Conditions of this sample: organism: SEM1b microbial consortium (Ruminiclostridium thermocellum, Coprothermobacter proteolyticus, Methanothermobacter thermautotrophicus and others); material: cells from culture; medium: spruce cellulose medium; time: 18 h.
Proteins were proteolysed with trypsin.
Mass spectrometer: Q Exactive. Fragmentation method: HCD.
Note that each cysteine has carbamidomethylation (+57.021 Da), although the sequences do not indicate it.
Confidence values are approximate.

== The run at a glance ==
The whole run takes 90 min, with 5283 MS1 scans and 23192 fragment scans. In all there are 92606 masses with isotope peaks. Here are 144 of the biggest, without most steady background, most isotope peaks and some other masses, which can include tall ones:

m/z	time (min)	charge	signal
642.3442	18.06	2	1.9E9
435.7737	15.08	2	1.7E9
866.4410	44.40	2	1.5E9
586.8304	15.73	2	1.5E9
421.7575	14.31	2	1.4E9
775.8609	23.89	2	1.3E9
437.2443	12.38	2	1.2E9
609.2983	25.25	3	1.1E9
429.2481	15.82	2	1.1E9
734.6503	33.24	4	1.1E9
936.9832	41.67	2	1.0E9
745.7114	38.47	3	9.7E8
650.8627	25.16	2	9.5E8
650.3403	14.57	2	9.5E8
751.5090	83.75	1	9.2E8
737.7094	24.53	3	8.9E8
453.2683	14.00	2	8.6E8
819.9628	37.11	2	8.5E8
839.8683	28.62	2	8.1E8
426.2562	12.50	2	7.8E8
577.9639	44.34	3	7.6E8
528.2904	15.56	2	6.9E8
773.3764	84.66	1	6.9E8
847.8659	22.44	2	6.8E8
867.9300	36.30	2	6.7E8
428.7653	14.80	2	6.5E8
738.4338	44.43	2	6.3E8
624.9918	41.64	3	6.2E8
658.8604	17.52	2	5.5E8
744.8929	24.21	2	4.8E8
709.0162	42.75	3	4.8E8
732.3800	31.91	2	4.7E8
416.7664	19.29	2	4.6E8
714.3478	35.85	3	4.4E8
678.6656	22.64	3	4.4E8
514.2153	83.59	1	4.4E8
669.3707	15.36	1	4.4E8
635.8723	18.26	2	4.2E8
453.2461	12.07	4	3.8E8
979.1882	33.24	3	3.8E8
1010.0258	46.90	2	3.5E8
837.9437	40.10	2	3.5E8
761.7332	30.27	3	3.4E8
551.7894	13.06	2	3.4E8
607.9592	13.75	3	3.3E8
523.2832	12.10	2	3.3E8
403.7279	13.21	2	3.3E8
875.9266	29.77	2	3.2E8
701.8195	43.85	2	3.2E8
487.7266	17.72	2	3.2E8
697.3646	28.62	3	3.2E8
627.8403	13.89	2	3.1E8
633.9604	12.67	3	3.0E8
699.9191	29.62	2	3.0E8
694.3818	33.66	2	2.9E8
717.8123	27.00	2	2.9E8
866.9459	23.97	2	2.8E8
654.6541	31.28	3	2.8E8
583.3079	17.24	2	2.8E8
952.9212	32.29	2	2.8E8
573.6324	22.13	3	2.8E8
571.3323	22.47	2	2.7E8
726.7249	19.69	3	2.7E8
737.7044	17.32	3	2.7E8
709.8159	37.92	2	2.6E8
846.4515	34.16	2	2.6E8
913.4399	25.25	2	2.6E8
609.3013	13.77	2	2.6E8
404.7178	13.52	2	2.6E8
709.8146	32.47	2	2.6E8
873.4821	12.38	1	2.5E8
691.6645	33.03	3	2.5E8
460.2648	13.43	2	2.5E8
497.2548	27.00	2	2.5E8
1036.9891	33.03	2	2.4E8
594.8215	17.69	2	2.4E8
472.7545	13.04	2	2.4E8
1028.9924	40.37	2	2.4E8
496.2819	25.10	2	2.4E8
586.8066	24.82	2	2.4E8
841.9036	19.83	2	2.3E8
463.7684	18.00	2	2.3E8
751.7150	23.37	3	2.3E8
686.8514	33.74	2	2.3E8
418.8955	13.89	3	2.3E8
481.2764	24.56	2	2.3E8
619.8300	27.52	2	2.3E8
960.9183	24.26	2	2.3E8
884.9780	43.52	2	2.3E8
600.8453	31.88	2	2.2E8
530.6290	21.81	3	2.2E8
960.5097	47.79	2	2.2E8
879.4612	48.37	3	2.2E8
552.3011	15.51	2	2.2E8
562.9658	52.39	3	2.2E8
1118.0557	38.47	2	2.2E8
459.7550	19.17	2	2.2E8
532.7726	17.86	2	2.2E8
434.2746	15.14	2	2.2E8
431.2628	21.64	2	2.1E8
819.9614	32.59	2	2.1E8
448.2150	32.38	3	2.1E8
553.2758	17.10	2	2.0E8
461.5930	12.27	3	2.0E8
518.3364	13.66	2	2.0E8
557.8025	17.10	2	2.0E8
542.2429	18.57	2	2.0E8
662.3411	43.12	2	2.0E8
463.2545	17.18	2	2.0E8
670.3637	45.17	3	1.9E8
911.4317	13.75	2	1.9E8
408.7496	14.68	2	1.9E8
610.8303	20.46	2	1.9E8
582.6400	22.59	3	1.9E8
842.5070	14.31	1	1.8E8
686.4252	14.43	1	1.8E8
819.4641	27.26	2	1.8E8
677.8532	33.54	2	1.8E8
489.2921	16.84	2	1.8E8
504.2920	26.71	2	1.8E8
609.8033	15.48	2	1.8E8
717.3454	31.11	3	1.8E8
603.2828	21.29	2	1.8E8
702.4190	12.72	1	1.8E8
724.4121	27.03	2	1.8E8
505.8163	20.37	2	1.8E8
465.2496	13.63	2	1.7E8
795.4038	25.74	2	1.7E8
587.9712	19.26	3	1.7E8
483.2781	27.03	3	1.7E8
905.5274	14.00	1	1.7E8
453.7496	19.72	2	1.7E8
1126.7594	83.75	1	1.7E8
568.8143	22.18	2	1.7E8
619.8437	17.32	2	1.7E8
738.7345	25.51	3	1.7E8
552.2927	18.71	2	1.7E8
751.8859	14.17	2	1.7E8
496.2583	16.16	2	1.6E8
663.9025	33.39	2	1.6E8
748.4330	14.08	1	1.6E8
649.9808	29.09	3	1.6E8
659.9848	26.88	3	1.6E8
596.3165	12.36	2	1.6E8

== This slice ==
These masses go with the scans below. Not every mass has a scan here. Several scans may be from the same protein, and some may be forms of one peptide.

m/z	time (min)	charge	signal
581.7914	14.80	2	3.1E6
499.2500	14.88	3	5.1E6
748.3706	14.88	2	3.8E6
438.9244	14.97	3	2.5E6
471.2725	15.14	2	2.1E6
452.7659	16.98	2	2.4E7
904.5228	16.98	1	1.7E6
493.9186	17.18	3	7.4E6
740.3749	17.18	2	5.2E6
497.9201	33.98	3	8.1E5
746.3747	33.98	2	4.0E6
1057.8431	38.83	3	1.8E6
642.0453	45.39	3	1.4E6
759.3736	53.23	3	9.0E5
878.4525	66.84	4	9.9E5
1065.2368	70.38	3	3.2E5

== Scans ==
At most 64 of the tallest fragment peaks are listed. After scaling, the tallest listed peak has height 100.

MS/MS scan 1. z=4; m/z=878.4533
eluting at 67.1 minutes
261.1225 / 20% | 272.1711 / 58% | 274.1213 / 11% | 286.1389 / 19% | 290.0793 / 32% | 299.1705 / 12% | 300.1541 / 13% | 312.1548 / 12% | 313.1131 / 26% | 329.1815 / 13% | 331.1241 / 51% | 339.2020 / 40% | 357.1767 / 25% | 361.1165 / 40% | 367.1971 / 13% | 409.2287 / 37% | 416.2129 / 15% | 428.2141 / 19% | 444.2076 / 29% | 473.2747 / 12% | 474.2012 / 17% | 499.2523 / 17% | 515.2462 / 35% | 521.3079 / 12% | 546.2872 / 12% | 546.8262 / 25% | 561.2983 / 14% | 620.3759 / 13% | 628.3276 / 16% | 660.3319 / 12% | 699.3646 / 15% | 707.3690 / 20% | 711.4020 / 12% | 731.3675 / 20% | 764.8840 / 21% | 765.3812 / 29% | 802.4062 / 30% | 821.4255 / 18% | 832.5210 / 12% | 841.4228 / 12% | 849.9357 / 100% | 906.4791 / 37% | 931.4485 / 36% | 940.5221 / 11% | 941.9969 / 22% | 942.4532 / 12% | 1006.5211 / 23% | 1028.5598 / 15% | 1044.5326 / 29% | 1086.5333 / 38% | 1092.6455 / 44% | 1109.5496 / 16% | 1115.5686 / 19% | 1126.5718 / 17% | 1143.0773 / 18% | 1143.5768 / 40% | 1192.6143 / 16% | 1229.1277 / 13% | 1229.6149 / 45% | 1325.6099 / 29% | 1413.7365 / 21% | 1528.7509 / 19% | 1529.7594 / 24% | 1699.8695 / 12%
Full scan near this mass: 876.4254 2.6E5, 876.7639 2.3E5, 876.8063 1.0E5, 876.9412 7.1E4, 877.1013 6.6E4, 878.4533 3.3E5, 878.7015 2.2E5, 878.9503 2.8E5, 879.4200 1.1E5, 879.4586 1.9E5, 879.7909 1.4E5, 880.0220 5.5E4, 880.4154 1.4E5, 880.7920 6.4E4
Peptide call: DTNIALANELAVICEALGIDAINAIEAANHHPR at M+1
Certainty: confident
Source protein: UDP-N-acetyl-D-mannosamine dehydrogenase (MTH_836, O26924, Methanothermobacter thermautotrophicus)
Fragment ions: 272.1711 y2 | 274.1213 int IC | 286.1389 int GID | 290.0793 int CE | 299.1705 int NIA | 300.1541 int IDA | 313.1131 b3-H2O | 329.1815 int TNI | 331.1241 b3 | 357.1767 int NEL | 361.1165 int CEA | 409.2287 y3 | 416.2129 a4 | 428.2141 int LANE | 444.2076 b4 | 474.2012 int ICEA | 515.2462 b5 | 546.2872 y4 | 628.3276 b6 | 660.3319 y5 | 699.3646 b7 | 707.3690 y13^2 | 731.3675 y6 | 764.8840 y14^2 | 765.3812 y14^2 M+1 | 802.4062 y7 | 821.4255 y15^2 | 841.4228 y16-NH3^2 | 849.9357 y16^2 | 906.4791 y17^2 | 931.4485 y8 | 941.9969 y18^2 | 942.4532 b9 | 1006.5211 y19^2 | 1044.5326 y9 | 1086.5333 y20^2 | 1109.5496 b11-NH3 | 1115.5686 y10 | 1126.5718 b11 | 1143.0773 y21^2 | 1143.5768 y21^2 M+1 | 1192.6143 y22^2 | 1229.6149 y11 | 1413.7365 y13 | 1528.7509 y14 | 1529.7594 y14 M+1

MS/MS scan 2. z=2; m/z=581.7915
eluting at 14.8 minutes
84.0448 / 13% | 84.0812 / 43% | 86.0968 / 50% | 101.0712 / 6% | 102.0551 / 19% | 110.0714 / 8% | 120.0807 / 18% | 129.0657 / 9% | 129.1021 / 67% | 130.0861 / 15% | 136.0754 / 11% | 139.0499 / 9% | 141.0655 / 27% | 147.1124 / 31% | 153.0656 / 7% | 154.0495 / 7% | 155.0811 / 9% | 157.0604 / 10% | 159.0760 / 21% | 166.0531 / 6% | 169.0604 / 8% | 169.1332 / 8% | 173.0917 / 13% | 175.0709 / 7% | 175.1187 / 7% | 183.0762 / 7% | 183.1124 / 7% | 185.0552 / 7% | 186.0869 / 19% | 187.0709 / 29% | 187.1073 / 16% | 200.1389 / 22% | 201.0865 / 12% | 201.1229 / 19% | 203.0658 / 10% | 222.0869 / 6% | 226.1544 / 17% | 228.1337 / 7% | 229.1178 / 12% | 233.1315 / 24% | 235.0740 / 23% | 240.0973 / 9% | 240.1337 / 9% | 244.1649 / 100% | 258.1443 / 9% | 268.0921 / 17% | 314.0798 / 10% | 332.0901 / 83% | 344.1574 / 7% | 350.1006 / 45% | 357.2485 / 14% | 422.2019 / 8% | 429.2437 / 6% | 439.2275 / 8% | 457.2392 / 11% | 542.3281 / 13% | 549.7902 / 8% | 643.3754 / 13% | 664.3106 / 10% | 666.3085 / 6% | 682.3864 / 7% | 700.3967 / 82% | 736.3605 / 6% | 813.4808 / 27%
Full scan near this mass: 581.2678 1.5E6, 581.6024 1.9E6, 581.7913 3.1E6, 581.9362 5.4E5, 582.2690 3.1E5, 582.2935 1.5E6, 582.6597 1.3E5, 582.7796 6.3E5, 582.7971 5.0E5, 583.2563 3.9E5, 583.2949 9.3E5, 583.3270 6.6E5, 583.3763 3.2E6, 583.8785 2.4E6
Peptide call: DSM[Oxidation]IGTGQLPK
Certainty: confident
Source protein: Serine--tRNA ligase (serS, A0A1H3CBI3, Tepidimicrobium xylanilyticum)
Fragment ions: 84.0448 immonium Q-NH3 | 84.0812 immonium K-NH3 | 86.0968 immonium L/I | 101.0712 immonium Q | 129.1021 y1-H2O | 130.0861 y1-NH3 | 141.0655 int GT-H2O | 147.1124 y1 | 159.0760 int GT | 175.0709 a2 | 185.0552 b2-H2O | 186.0869 int GQ | 203.0658 b2 | 226.1544 y2-H2O | 235.0740 int SM[Oxidation] | 244.1649 y2 | 332.0901 b3-H2O | 344.1574 int GTGQ | 350.1006 b3 | 357.2485 y3 | 542.3281 y5 | 549.7902 precursor-CH4SO^2 | 643.3754 y6 | 682.3864 y7-H2O | 700.3967 y7 | 813.4808 y8

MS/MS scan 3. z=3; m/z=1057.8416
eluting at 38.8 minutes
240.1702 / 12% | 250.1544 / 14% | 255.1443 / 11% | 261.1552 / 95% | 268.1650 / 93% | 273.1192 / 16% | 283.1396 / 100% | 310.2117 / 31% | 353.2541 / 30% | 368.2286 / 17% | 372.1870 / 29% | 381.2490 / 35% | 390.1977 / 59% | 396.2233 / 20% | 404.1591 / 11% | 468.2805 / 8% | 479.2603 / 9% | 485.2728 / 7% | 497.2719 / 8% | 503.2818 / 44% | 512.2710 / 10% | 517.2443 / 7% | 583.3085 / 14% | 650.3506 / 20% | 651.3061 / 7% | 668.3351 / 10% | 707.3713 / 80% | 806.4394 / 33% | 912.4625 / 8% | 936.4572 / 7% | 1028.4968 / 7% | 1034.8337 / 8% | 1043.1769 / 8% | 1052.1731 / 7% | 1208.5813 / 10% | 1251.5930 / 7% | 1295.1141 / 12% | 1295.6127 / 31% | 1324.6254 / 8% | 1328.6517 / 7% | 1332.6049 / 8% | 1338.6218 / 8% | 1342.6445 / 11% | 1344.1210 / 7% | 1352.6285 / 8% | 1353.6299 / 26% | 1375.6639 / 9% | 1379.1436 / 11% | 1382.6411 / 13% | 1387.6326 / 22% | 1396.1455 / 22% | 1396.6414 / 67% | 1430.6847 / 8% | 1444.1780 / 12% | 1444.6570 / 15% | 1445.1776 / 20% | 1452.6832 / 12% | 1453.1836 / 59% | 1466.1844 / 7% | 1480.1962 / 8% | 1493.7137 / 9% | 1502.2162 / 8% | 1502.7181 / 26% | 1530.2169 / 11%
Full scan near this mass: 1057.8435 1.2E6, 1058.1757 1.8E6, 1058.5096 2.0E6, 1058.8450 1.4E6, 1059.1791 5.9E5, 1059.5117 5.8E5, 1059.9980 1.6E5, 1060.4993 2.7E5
Peptide call: unassigned

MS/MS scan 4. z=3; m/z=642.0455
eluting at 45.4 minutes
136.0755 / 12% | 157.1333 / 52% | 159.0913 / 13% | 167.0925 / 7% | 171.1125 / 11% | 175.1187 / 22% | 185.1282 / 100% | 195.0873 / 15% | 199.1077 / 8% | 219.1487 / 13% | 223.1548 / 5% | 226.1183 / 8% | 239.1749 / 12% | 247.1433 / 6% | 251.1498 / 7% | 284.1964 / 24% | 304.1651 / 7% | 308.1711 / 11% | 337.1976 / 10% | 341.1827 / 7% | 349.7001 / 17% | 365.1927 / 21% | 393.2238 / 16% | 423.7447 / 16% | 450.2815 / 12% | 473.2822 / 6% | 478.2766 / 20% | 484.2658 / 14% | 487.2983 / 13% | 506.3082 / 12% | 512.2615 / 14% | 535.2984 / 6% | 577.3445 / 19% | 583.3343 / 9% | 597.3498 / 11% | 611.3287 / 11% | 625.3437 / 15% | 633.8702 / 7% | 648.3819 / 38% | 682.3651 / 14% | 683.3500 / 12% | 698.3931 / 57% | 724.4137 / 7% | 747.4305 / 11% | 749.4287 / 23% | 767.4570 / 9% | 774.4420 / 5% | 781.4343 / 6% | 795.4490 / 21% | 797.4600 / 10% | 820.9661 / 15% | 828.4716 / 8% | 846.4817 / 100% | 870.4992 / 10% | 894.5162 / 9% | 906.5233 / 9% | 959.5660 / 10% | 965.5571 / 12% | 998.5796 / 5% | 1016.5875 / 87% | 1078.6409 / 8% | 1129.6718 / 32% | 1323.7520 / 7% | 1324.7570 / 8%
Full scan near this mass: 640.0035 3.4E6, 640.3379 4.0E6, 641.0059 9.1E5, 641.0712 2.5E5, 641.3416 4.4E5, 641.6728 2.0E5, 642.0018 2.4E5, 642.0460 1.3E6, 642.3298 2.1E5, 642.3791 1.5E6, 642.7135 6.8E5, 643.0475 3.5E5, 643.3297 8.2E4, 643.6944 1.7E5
Peptide call: IAVFGLGHIGLPTAALFAR
Certainty: confident
Source protein: UDP-N-acetyl-D-mannosamine dehydrogenase (MTH_836, O26924, Methanothermobacter thermautotrophicus)
Fragment ions: 157.1333 a2 | 167.0925 int GH-CO | 171.1125 int AV | 175.1187 y1 | 185.1282 b2 | 195.0873 int GH | 199.1077 int PT | 219.1487 int VF-CO | 223.1548 int HI-CO | 247.1433 int VF | 251.1498 int HI | 284.1964 b3 | 304.1651 int VFG | 308.1711 int LGH | 341.1827 int PTAA | 365.1927 int GLGH | 393.2238 y3 | 423.7447 y8^2 | 506.3082 y4 | 577.3445 y5 | 633.8702 y12^2 | 648.3819 y6 | 747.4305 y15^2 | 749.4287 y7 | 767.4570 a8 | 795.4490 b8 | 820.9661 y16^2 | 828.4716 y8-H2O | 846.4817 y8 | 870.4992 y17^2 | 959.5660 y9 | 965.5571 b10 | 998.5796 y10-H2O | 1016.5875 y10 | 1078.6409 b11 | 1129.6718 y11 | 1323.7520 y13 | 1324.7570 y13 M+1

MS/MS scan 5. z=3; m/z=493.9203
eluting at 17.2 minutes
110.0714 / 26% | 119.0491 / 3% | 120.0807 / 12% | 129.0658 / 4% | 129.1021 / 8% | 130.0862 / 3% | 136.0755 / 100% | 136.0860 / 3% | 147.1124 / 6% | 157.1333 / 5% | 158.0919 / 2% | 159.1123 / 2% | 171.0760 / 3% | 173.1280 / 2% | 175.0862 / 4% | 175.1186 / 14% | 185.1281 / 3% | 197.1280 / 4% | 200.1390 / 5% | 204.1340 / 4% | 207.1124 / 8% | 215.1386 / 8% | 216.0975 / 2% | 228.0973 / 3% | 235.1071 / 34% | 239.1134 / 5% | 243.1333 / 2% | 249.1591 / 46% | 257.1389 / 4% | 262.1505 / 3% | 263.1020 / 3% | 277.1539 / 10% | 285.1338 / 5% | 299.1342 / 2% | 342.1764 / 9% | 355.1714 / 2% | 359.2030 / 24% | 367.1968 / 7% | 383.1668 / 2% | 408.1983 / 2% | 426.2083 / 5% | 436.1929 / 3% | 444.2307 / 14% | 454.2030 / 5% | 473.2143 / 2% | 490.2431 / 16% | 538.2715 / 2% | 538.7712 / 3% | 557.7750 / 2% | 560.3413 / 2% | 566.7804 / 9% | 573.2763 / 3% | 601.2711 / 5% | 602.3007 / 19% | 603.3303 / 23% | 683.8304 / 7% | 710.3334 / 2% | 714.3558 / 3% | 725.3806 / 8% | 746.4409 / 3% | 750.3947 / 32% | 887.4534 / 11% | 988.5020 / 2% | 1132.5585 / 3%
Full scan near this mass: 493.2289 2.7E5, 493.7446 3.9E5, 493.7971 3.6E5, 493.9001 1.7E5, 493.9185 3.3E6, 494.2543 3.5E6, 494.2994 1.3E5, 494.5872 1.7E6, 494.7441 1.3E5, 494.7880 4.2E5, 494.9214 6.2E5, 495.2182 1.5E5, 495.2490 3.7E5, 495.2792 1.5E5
Peptide call: IYAGSTHFLMPSR
Certainty: confident
Source protein: Glycogen synthase (glgA, B5YA13, Coprothermobacter proteolyticus)
Fragment ions: 110.0714 immonium H | 120.0807 immonium F | 129.0658 int AG | 136.0755 immonium Y | 158.0919 y1-NH3 | 175.1186 y1 | 207.1124 int YA-CO | 216.0975 int AGS | 235.1071 int YA | 239.1134 int TH | 249.1591 a2 | 257.1389 int HF-CO | 262.1505 y2 | 277.1539 b2 | 285.1338 int HF | 342.1764 y3-NH3 | 359.2030 y3 | 383.1668 int GSTH | 444.2307 y7^2 | 473.2143 y4-NH3 | 490.2431 y4 | 538.2715 y9^2 | 557.7750 y10-H2O^2 | 566.7804 y10^2 | 602.3007 y11^2 | 603.3303 y5 | 683.8304 y12^2 | 750.3947 y6 | 887.4534 y7 | 988.5020 y8 | 1132.5585 y10

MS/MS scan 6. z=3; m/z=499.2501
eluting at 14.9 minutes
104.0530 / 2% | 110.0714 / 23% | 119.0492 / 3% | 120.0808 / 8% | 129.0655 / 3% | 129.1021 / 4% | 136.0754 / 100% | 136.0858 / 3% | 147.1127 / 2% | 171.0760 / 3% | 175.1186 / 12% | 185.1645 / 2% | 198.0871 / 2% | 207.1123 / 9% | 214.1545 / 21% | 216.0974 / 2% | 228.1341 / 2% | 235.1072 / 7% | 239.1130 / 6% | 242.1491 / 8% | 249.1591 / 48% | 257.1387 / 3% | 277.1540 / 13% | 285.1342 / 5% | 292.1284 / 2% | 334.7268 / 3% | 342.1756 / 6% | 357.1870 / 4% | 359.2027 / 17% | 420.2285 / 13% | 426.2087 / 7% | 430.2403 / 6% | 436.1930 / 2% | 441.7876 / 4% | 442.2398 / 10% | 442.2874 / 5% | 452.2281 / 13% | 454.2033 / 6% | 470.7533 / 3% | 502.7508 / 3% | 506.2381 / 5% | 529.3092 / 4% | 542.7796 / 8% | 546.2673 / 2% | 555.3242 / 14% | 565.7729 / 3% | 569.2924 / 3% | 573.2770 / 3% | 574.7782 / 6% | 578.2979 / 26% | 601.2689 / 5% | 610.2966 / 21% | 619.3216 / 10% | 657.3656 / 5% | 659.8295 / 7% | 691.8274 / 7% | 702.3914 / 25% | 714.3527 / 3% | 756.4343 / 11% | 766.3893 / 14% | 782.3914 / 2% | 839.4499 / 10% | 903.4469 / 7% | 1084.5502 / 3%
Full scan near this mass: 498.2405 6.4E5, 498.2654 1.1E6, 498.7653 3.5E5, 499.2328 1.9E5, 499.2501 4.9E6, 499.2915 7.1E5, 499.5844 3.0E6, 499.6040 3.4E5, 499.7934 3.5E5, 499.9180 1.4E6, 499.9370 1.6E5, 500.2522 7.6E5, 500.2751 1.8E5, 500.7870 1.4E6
Compared with scan 5, this peptide measures about 15.99 Da heavier. Recurring here: scan 5's b2, y1 and y3. Shifted by that mass, divided by the ion's charge: scan 5's y4 to 506.2381, y5 to 619.3216, y6 to 766.3893, y7 to 903.4469, y7^2 to 452.2281.
Peptide call: IYAGSTHFLM[Oxidation]PSR
Certainty: confident
Source protein: Glycogen synthase (glgA, B5YA13, Coprothermobacter proteolyticus)
Fragment ions: 104.0530 immonium M | 110.0714 immonium H | 120.0808 immonium F | 129.0655 int AG | 136.0754 immonium Y | 175.1186 y1 | 198.0871 int AGS-H2O | 207.1123 int YA-CO | 216.0974 int AGS | 235.1072 int YA | 239.1130 int TH | 249.1591 a2 | 257.1387 int HF-CO | 277.1540 b2 | 285.1342 int HF | 292.1284 int YAG | 342.1756 y3-NH3 | 359.2027 y3 | 420.2285 y7-CH4SO^2 | 442.2398 y4-CH4SO | 452.2281 y7^2 | 470.7533 y8-CH4SO^2 | 502.7508 y8^2 | 506.2381 y4 | 542.7796 y10-CH4SO^2 | 546.2673 y9^2 | 555.3242 y5-CH4SO | 565.7729 y10-H2O^2 | 574.7782 y10^2 | 578.2979 y11-CH4SO^2 | 610.2966 y11^2 | 619.3216 y5 | 659.8295 y12-CH4SO^2 | 691.8274 y12^2 | 702.3914 y6-CH4SO | 766.3893 y6 | 839.4499 y7-CH4SO | 903.4469 y7 | 1084.5502 y10-CH4SO

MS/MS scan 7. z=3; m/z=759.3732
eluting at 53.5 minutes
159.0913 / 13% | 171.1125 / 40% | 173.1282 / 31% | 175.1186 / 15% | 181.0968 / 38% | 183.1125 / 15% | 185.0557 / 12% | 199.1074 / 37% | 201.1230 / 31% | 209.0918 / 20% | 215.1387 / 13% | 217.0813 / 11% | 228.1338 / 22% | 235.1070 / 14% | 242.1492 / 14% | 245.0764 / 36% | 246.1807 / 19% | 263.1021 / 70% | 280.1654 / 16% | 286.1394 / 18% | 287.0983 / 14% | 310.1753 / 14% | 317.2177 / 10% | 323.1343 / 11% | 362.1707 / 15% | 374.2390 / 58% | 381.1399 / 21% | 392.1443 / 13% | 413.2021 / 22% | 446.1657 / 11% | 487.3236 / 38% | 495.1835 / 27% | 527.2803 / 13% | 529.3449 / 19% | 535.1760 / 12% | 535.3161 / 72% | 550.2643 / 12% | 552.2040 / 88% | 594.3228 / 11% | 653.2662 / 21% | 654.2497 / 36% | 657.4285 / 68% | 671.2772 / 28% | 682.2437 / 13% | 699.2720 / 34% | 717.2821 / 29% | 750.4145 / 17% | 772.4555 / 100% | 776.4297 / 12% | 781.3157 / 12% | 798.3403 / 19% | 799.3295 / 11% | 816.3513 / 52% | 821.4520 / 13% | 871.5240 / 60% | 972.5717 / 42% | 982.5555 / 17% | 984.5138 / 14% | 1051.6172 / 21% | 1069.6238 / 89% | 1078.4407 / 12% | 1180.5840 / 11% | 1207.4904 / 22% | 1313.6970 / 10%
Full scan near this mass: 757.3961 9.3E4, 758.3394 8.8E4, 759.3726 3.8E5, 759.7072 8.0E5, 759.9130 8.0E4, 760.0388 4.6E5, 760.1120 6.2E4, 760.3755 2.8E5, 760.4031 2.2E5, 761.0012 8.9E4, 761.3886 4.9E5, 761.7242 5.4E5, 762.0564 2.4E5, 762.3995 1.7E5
Peptide call: EPNGN[Deamidated]GFVFDEPTVDGLLGAVK
Certainty: possible
Runners-up: EPN[Deamidated]GNGFVFDEPTVDGLLGAVK, unlikely
Source protein: Glycogen synthase (glgA, B5YA13, Coprothermobacter proteolyticus)
Fragment ions under the best match: 171.1125 int GL | 173.1282 int TV-CO | 183.1125 int TV-H2O | 199.1074 a2 | 201.1230 int TV | 209.0918 b2-H2O | 217.0813 int DE-CO | 228.1338 int GAV | 235.1070 int FD-CO | 242.1492 int LGA | 245.0764 int DE | 246.1807 y2 | 263.1021 int FD | 286.1394 int DGL | 287.0983 int NGN[Deamidated] | 317.2177 y3 | 323.1343 b3-H2O | 362.1707 int VFD | 374.2390 y4 | 381.1399 b4-NH3 | 392.1443 int FDE | 413.2021 int PTVD | 487.3236 y5 | 495.1835 b5-H2O | 535.3161 y11^2 | 552.2040 b6-H2O | 657.4285 y7 | 699.2720 b7-H2O | 717.2821 b7 | 772.4555 y8 | 798.3403 b8-H2O | 799.3295 b8-NH3 | 816.3513 b8 | 871.5240 y9 | 972.5717 y10 | 1051.6172 y11-H2O | 1069.6238 y11 | 1078.4407 b10 | 1207.4904 b11 | 1313.6970 y13

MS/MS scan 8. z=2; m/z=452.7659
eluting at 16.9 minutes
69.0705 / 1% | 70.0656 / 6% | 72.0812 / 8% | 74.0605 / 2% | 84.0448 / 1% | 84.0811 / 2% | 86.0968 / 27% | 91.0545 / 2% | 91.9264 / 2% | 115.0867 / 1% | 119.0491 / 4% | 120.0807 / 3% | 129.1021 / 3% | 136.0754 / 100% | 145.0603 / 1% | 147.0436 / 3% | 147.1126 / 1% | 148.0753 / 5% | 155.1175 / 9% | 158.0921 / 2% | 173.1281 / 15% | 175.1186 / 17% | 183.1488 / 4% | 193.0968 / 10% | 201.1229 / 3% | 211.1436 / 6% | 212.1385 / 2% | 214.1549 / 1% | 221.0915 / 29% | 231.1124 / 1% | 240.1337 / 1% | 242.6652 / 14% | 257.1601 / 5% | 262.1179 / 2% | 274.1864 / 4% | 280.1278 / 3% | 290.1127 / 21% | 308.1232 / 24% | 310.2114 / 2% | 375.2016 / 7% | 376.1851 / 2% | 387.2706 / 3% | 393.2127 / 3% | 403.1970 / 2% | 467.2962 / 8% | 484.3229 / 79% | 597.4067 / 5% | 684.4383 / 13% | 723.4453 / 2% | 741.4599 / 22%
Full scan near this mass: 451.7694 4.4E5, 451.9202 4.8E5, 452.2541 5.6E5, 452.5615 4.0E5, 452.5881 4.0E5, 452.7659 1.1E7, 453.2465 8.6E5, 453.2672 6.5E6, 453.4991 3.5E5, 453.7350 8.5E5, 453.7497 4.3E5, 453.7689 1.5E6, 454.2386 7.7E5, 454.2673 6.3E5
Peptide call: YGSIPIVR
Certainty: confident
Source protein: Glycogen synthase (glgA, B5YA13, Coprothermobacter proteolyticus)
Fragment ions: 70.0656 immonium P | 72.0812 immonium V | 86.0968 immonium L/I | 136.0754 immonium Y | 145.0603 int GS | 158.0921 y1-NH3 | 173.1281 int SI-CO | 175.1186 y1 | 183.1488 int IP-CO | 193.0968 a2 | 201.1229 int SI | 211.1436 int IP | 221.0915 b2 | 242.6652 y4^2 | 257.1601 y2-NH3 | 274.1864 y2 | 280.1278 a3 | 290.1127 b3-H2O | 308.1232 b3 | 310.2114 int PIV | 387.2706 y3 | 403.1970 b4-H2O | 467.2962 y4-NH3 | 484.3229 y4 | 597.4067 y5 | 684.4383 y6 | 723.4453 y7-H2O | 741.4599 y7

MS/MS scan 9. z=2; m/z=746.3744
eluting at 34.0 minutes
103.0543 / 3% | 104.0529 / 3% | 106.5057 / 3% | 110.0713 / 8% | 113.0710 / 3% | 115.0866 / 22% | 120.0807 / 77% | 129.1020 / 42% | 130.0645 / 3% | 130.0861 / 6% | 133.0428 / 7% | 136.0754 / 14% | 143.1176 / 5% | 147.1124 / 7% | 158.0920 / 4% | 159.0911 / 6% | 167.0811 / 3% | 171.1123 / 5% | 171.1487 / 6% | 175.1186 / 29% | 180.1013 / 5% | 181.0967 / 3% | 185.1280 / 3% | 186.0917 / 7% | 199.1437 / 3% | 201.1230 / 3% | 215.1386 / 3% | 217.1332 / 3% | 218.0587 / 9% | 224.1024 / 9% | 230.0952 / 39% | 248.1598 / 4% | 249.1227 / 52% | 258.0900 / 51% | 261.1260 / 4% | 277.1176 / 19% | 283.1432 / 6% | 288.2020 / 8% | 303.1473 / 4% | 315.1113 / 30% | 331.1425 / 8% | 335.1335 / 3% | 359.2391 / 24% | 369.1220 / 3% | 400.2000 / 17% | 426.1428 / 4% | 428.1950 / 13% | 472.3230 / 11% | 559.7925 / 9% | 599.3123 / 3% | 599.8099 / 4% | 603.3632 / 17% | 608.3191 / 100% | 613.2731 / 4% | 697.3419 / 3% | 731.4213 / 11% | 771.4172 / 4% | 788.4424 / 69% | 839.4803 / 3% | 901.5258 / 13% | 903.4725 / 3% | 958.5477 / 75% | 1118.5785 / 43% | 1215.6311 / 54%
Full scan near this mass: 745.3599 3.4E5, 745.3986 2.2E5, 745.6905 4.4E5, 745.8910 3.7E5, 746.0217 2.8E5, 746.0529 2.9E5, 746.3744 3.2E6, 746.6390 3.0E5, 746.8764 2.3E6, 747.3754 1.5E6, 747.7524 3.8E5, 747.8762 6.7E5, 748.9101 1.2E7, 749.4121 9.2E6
Peptide call: FEPCGLGQMIALR
Certainty: confident
Source protein: Glycogen synthase (glgA, B5YA13, Coprothermobacter proteolyticus)
Fragment ions: 104.0529 immonium M | 120.0807 immonium F | 133.0428 immonium C(cam) | 143.1176 int GL-CO | 158.0920 y1-NH3 | 171.1123 int GL | 175.1186 y1 | 185.1280 int IA | 218.0587 int CG | 230.0952 int PC-CO | 249.1227 a2 | 258.0900 int PC | 277.1176 b2 | 288.2020 y2 | 315.1113 int PCG | 331.1425 int CGL | 359.2391 y3 | 428.1950 int PCGL | 472.3230 y4 | 559.7925 y10^2 | 599.8099 y11-NH3^2 | 603.3632 y5 | 608.3191 y11^2 | 613.2731 int PCGLGQ | 731.4213 y6 | 771.4172 y7-NH3 | 788.4424 y7 | 901.5258 y8 | 958.5477 y9 | 1118.5785 y10 | 1215.6311 y11

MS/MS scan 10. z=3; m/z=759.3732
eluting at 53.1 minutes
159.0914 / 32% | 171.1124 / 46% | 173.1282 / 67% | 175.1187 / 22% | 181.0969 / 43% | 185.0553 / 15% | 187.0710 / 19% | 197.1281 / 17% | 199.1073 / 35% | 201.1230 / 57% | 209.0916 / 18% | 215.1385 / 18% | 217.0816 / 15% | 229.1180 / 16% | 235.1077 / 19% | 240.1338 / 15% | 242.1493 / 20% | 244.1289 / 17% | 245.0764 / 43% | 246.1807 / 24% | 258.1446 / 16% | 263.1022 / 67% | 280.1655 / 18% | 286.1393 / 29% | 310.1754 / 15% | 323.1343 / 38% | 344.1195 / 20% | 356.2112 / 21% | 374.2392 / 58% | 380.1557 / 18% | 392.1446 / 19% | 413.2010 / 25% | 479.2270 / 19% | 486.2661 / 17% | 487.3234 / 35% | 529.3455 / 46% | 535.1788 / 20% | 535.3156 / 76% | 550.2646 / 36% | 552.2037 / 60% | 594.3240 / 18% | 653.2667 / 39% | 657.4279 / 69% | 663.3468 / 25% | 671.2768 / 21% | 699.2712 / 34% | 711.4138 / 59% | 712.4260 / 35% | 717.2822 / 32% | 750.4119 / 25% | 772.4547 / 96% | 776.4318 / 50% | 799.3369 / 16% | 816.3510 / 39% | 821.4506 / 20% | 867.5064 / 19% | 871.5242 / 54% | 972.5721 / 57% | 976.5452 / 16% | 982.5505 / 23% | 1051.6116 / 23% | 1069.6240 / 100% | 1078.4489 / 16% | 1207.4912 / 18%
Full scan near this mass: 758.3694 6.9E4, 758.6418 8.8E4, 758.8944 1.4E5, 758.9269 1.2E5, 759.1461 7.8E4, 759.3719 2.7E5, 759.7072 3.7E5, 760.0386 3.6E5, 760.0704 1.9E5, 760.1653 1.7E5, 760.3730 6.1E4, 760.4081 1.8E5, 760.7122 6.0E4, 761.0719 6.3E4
Peptide call: EPNGN[Deamidated]GFVFDEPTVDGLLGAVK
Certainty: probable
Source protein: Glycogen synthase (glgA, B5YA13, Coprothermobacter proteolyticus)
Fragment ions: 171.1124 int GL | 173.1282 int TV-CO | 199.1073 a2 | 201.1230 int TV | 209.0916 b2-H2O | 217.0816 int DE-CO | 235.1077 int FD-CO | 242.1493 int LGA | 245.0764 int DE | 246.1807 y2 | 263.1022 int FD | 286.1393 int DGL | 323.1343 b3-H2O | 344.1195 int NGN[Deamidated]G | 374.2392 y4 | 380.1557 b4-H2O | 392.1446 int FDE | 413.2010 int PTVD | 487.3234 y5 | 535.3156 y11^2 | 552.2037 b6-H2O | 657.4279 y7 | 699.2712 b7-H2O | 717.2822 b7 | 772.4547 y8 | 816.3510 b8 | 871.5242 y9 | 972.5721 y10 | 1051.6116 y11-H2O | 1069.6240 y11 | 1078.4489 b10 | 1207.4912 b11

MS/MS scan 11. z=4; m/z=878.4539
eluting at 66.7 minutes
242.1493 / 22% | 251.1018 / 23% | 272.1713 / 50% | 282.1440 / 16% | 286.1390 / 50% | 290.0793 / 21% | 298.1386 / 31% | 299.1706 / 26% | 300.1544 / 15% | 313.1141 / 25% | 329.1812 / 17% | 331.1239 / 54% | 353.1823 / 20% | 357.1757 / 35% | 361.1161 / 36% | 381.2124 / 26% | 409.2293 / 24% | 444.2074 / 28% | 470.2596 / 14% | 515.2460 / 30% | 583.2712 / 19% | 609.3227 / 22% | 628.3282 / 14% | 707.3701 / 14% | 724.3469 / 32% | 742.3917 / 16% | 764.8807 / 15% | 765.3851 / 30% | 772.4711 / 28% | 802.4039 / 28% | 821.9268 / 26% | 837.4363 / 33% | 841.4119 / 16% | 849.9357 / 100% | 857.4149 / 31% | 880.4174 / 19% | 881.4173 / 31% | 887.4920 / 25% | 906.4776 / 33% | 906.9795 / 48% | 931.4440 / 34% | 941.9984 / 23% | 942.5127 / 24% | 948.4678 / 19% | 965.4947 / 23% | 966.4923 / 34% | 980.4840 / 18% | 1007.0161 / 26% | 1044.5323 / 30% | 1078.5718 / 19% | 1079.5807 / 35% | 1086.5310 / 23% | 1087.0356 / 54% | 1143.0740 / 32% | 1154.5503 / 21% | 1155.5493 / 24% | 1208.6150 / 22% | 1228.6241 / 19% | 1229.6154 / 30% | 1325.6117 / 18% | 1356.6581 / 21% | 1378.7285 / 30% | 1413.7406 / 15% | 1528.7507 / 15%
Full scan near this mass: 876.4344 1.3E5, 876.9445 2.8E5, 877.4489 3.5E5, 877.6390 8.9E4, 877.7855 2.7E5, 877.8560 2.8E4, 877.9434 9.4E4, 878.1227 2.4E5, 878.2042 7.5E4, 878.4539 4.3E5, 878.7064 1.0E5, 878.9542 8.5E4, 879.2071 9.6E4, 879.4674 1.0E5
Peptide call: DTNIALANELAVICEALGIDAINAIEAANHHPR at M+1
Certainty: probable
Source protein: UDP-N-acetyl-D-mannosamine dehydrogenase (MTH_836, O26924, Methanothermobacter thermautotrophicus)
Fragment ions: 242.1493 int ALG | 272.1713 y2 | 286.1390 int GID | 299.1706 int NIA | 300.1544 int IDA | 313.1141 b3-H2O | 329.1812 int TNI | 331.1239 b3 | 357.1757 int NEL | 361.1161 int CEA | 409.2293 y3 | 444.2074 b4 | 515.2460 b5 | 628.3282 b6 | 707.3701 y13^2 | 764.8807 y14^2 | 765.3851 y14^2 M+1 | 802.4039 y7 | 849.9357 y16^2 | 906.4776 y17^2 | 906.9795 y17^2 M+1 | 931.4440 y8 | 941.9984 y18^2 | 1044.5323 y9 | 1086.5310 y20^2 | 1087.0356 y20^2 M+1 | 1143.0740 y21^2 | 1208.6150 b12-NH3 | 1229.6154 y11 | 1413.7406 y13 | 1528.7507 y14

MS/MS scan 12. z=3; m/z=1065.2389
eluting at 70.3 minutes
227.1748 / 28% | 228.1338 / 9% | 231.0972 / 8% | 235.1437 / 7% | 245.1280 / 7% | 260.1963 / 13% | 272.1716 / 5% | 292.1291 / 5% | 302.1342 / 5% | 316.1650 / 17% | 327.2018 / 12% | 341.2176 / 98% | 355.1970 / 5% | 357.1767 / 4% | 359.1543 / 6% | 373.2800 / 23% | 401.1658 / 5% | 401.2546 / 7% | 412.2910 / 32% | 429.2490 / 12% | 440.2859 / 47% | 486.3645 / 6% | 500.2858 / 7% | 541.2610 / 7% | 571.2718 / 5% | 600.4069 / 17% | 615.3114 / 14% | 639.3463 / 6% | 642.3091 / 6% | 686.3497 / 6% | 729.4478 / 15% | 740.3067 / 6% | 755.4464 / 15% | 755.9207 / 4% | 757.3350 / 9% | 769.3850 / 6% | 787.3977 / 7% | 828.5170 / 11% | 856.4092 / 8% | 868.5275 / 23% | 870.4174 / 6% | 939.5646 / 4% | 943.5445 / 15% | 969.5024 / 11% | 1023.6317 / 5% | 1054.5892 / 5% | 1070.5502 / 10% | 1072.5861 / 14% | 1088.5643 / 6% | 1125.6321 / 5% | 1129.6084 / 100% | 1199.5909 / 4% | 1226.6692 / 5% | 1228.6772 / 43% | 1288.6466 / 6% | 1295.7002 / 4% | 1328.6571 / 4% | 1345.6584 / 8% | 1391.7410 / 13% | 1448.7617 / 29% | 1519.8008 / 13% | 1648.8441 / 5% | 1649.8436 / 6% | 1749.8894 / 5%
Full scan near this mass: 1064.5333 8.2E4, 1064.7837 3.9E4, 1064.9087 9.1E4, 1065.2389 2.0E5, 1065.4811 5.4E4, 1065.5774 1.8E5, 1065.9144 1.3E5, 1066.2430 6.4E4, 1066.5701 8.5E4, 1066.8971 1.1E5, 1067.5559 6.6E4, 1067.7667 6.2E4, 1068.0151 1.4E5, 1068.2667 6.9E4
Peptide call: no peptide assigned

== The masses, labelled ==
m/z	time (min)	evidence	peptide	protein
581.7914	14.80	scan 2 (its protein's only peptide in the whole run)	DSM[Oxidation]IGTGQLPK	serS (rests on one peptide)
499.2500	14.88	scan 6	IYAGSTHFLM[Oxidation]PSR	glgA
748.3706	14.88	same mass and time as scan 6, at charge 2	IYAGSTHFLM[Oxidation]PSR	glgA
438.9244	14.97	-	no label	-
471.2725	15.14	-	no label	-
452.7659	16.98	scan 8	YGSIPIVR	glgA
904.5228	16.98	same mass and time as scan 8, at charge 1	YGSIPIVR	glgA
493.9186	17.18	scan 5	IYAGSTHFLMPSR	glgA
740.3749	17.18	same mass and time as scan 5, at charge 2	IYAGSTHFLMPSR	glgA
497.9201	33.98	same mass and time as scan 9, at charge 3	FEPCGLGQMIALR	glgA
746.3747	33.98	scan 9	FEPCGLGQMIALR	glgA
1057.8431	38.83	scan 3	no label	-
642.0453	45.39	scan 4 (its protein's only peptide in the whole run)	IAVFGLGHIGLPTAALFAR	UDP-N-acetyl-D-mannosamine dehydrogenase (O26924) (rests on one peptide)
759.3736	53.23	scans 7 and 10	EPNGN[Deamidated]GFVFDEPTVDGLLGAVK	glgA
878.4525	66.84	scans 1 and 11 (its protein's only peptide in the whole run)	DTNIALANELAVICEALGIDAINAIEAANHHPR at M+1	UDP-N-acetyl-D-mannosamine dehydrogenase (O26924) (rests on one peptide)
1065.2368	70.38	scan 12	no label	-

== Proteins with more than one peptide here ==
- Scans 1, 4 and 11: 2 peptides of UDP-N-acetyl-D-mannosamine dehydrogenase (MTH_836, O26924, Methanothermobacter thermautotrophicus). These scans cover residues 6-24 and 218-250 of its 431 residues.
- Scans 5, 6, 7, 8, 9 and 10: 4 peptides of Glycogen synthase (glgA, B5YA13, Coprothermobacter proteolyticus). These scans cover residues 355-388 and 403-424 of its 467 residues.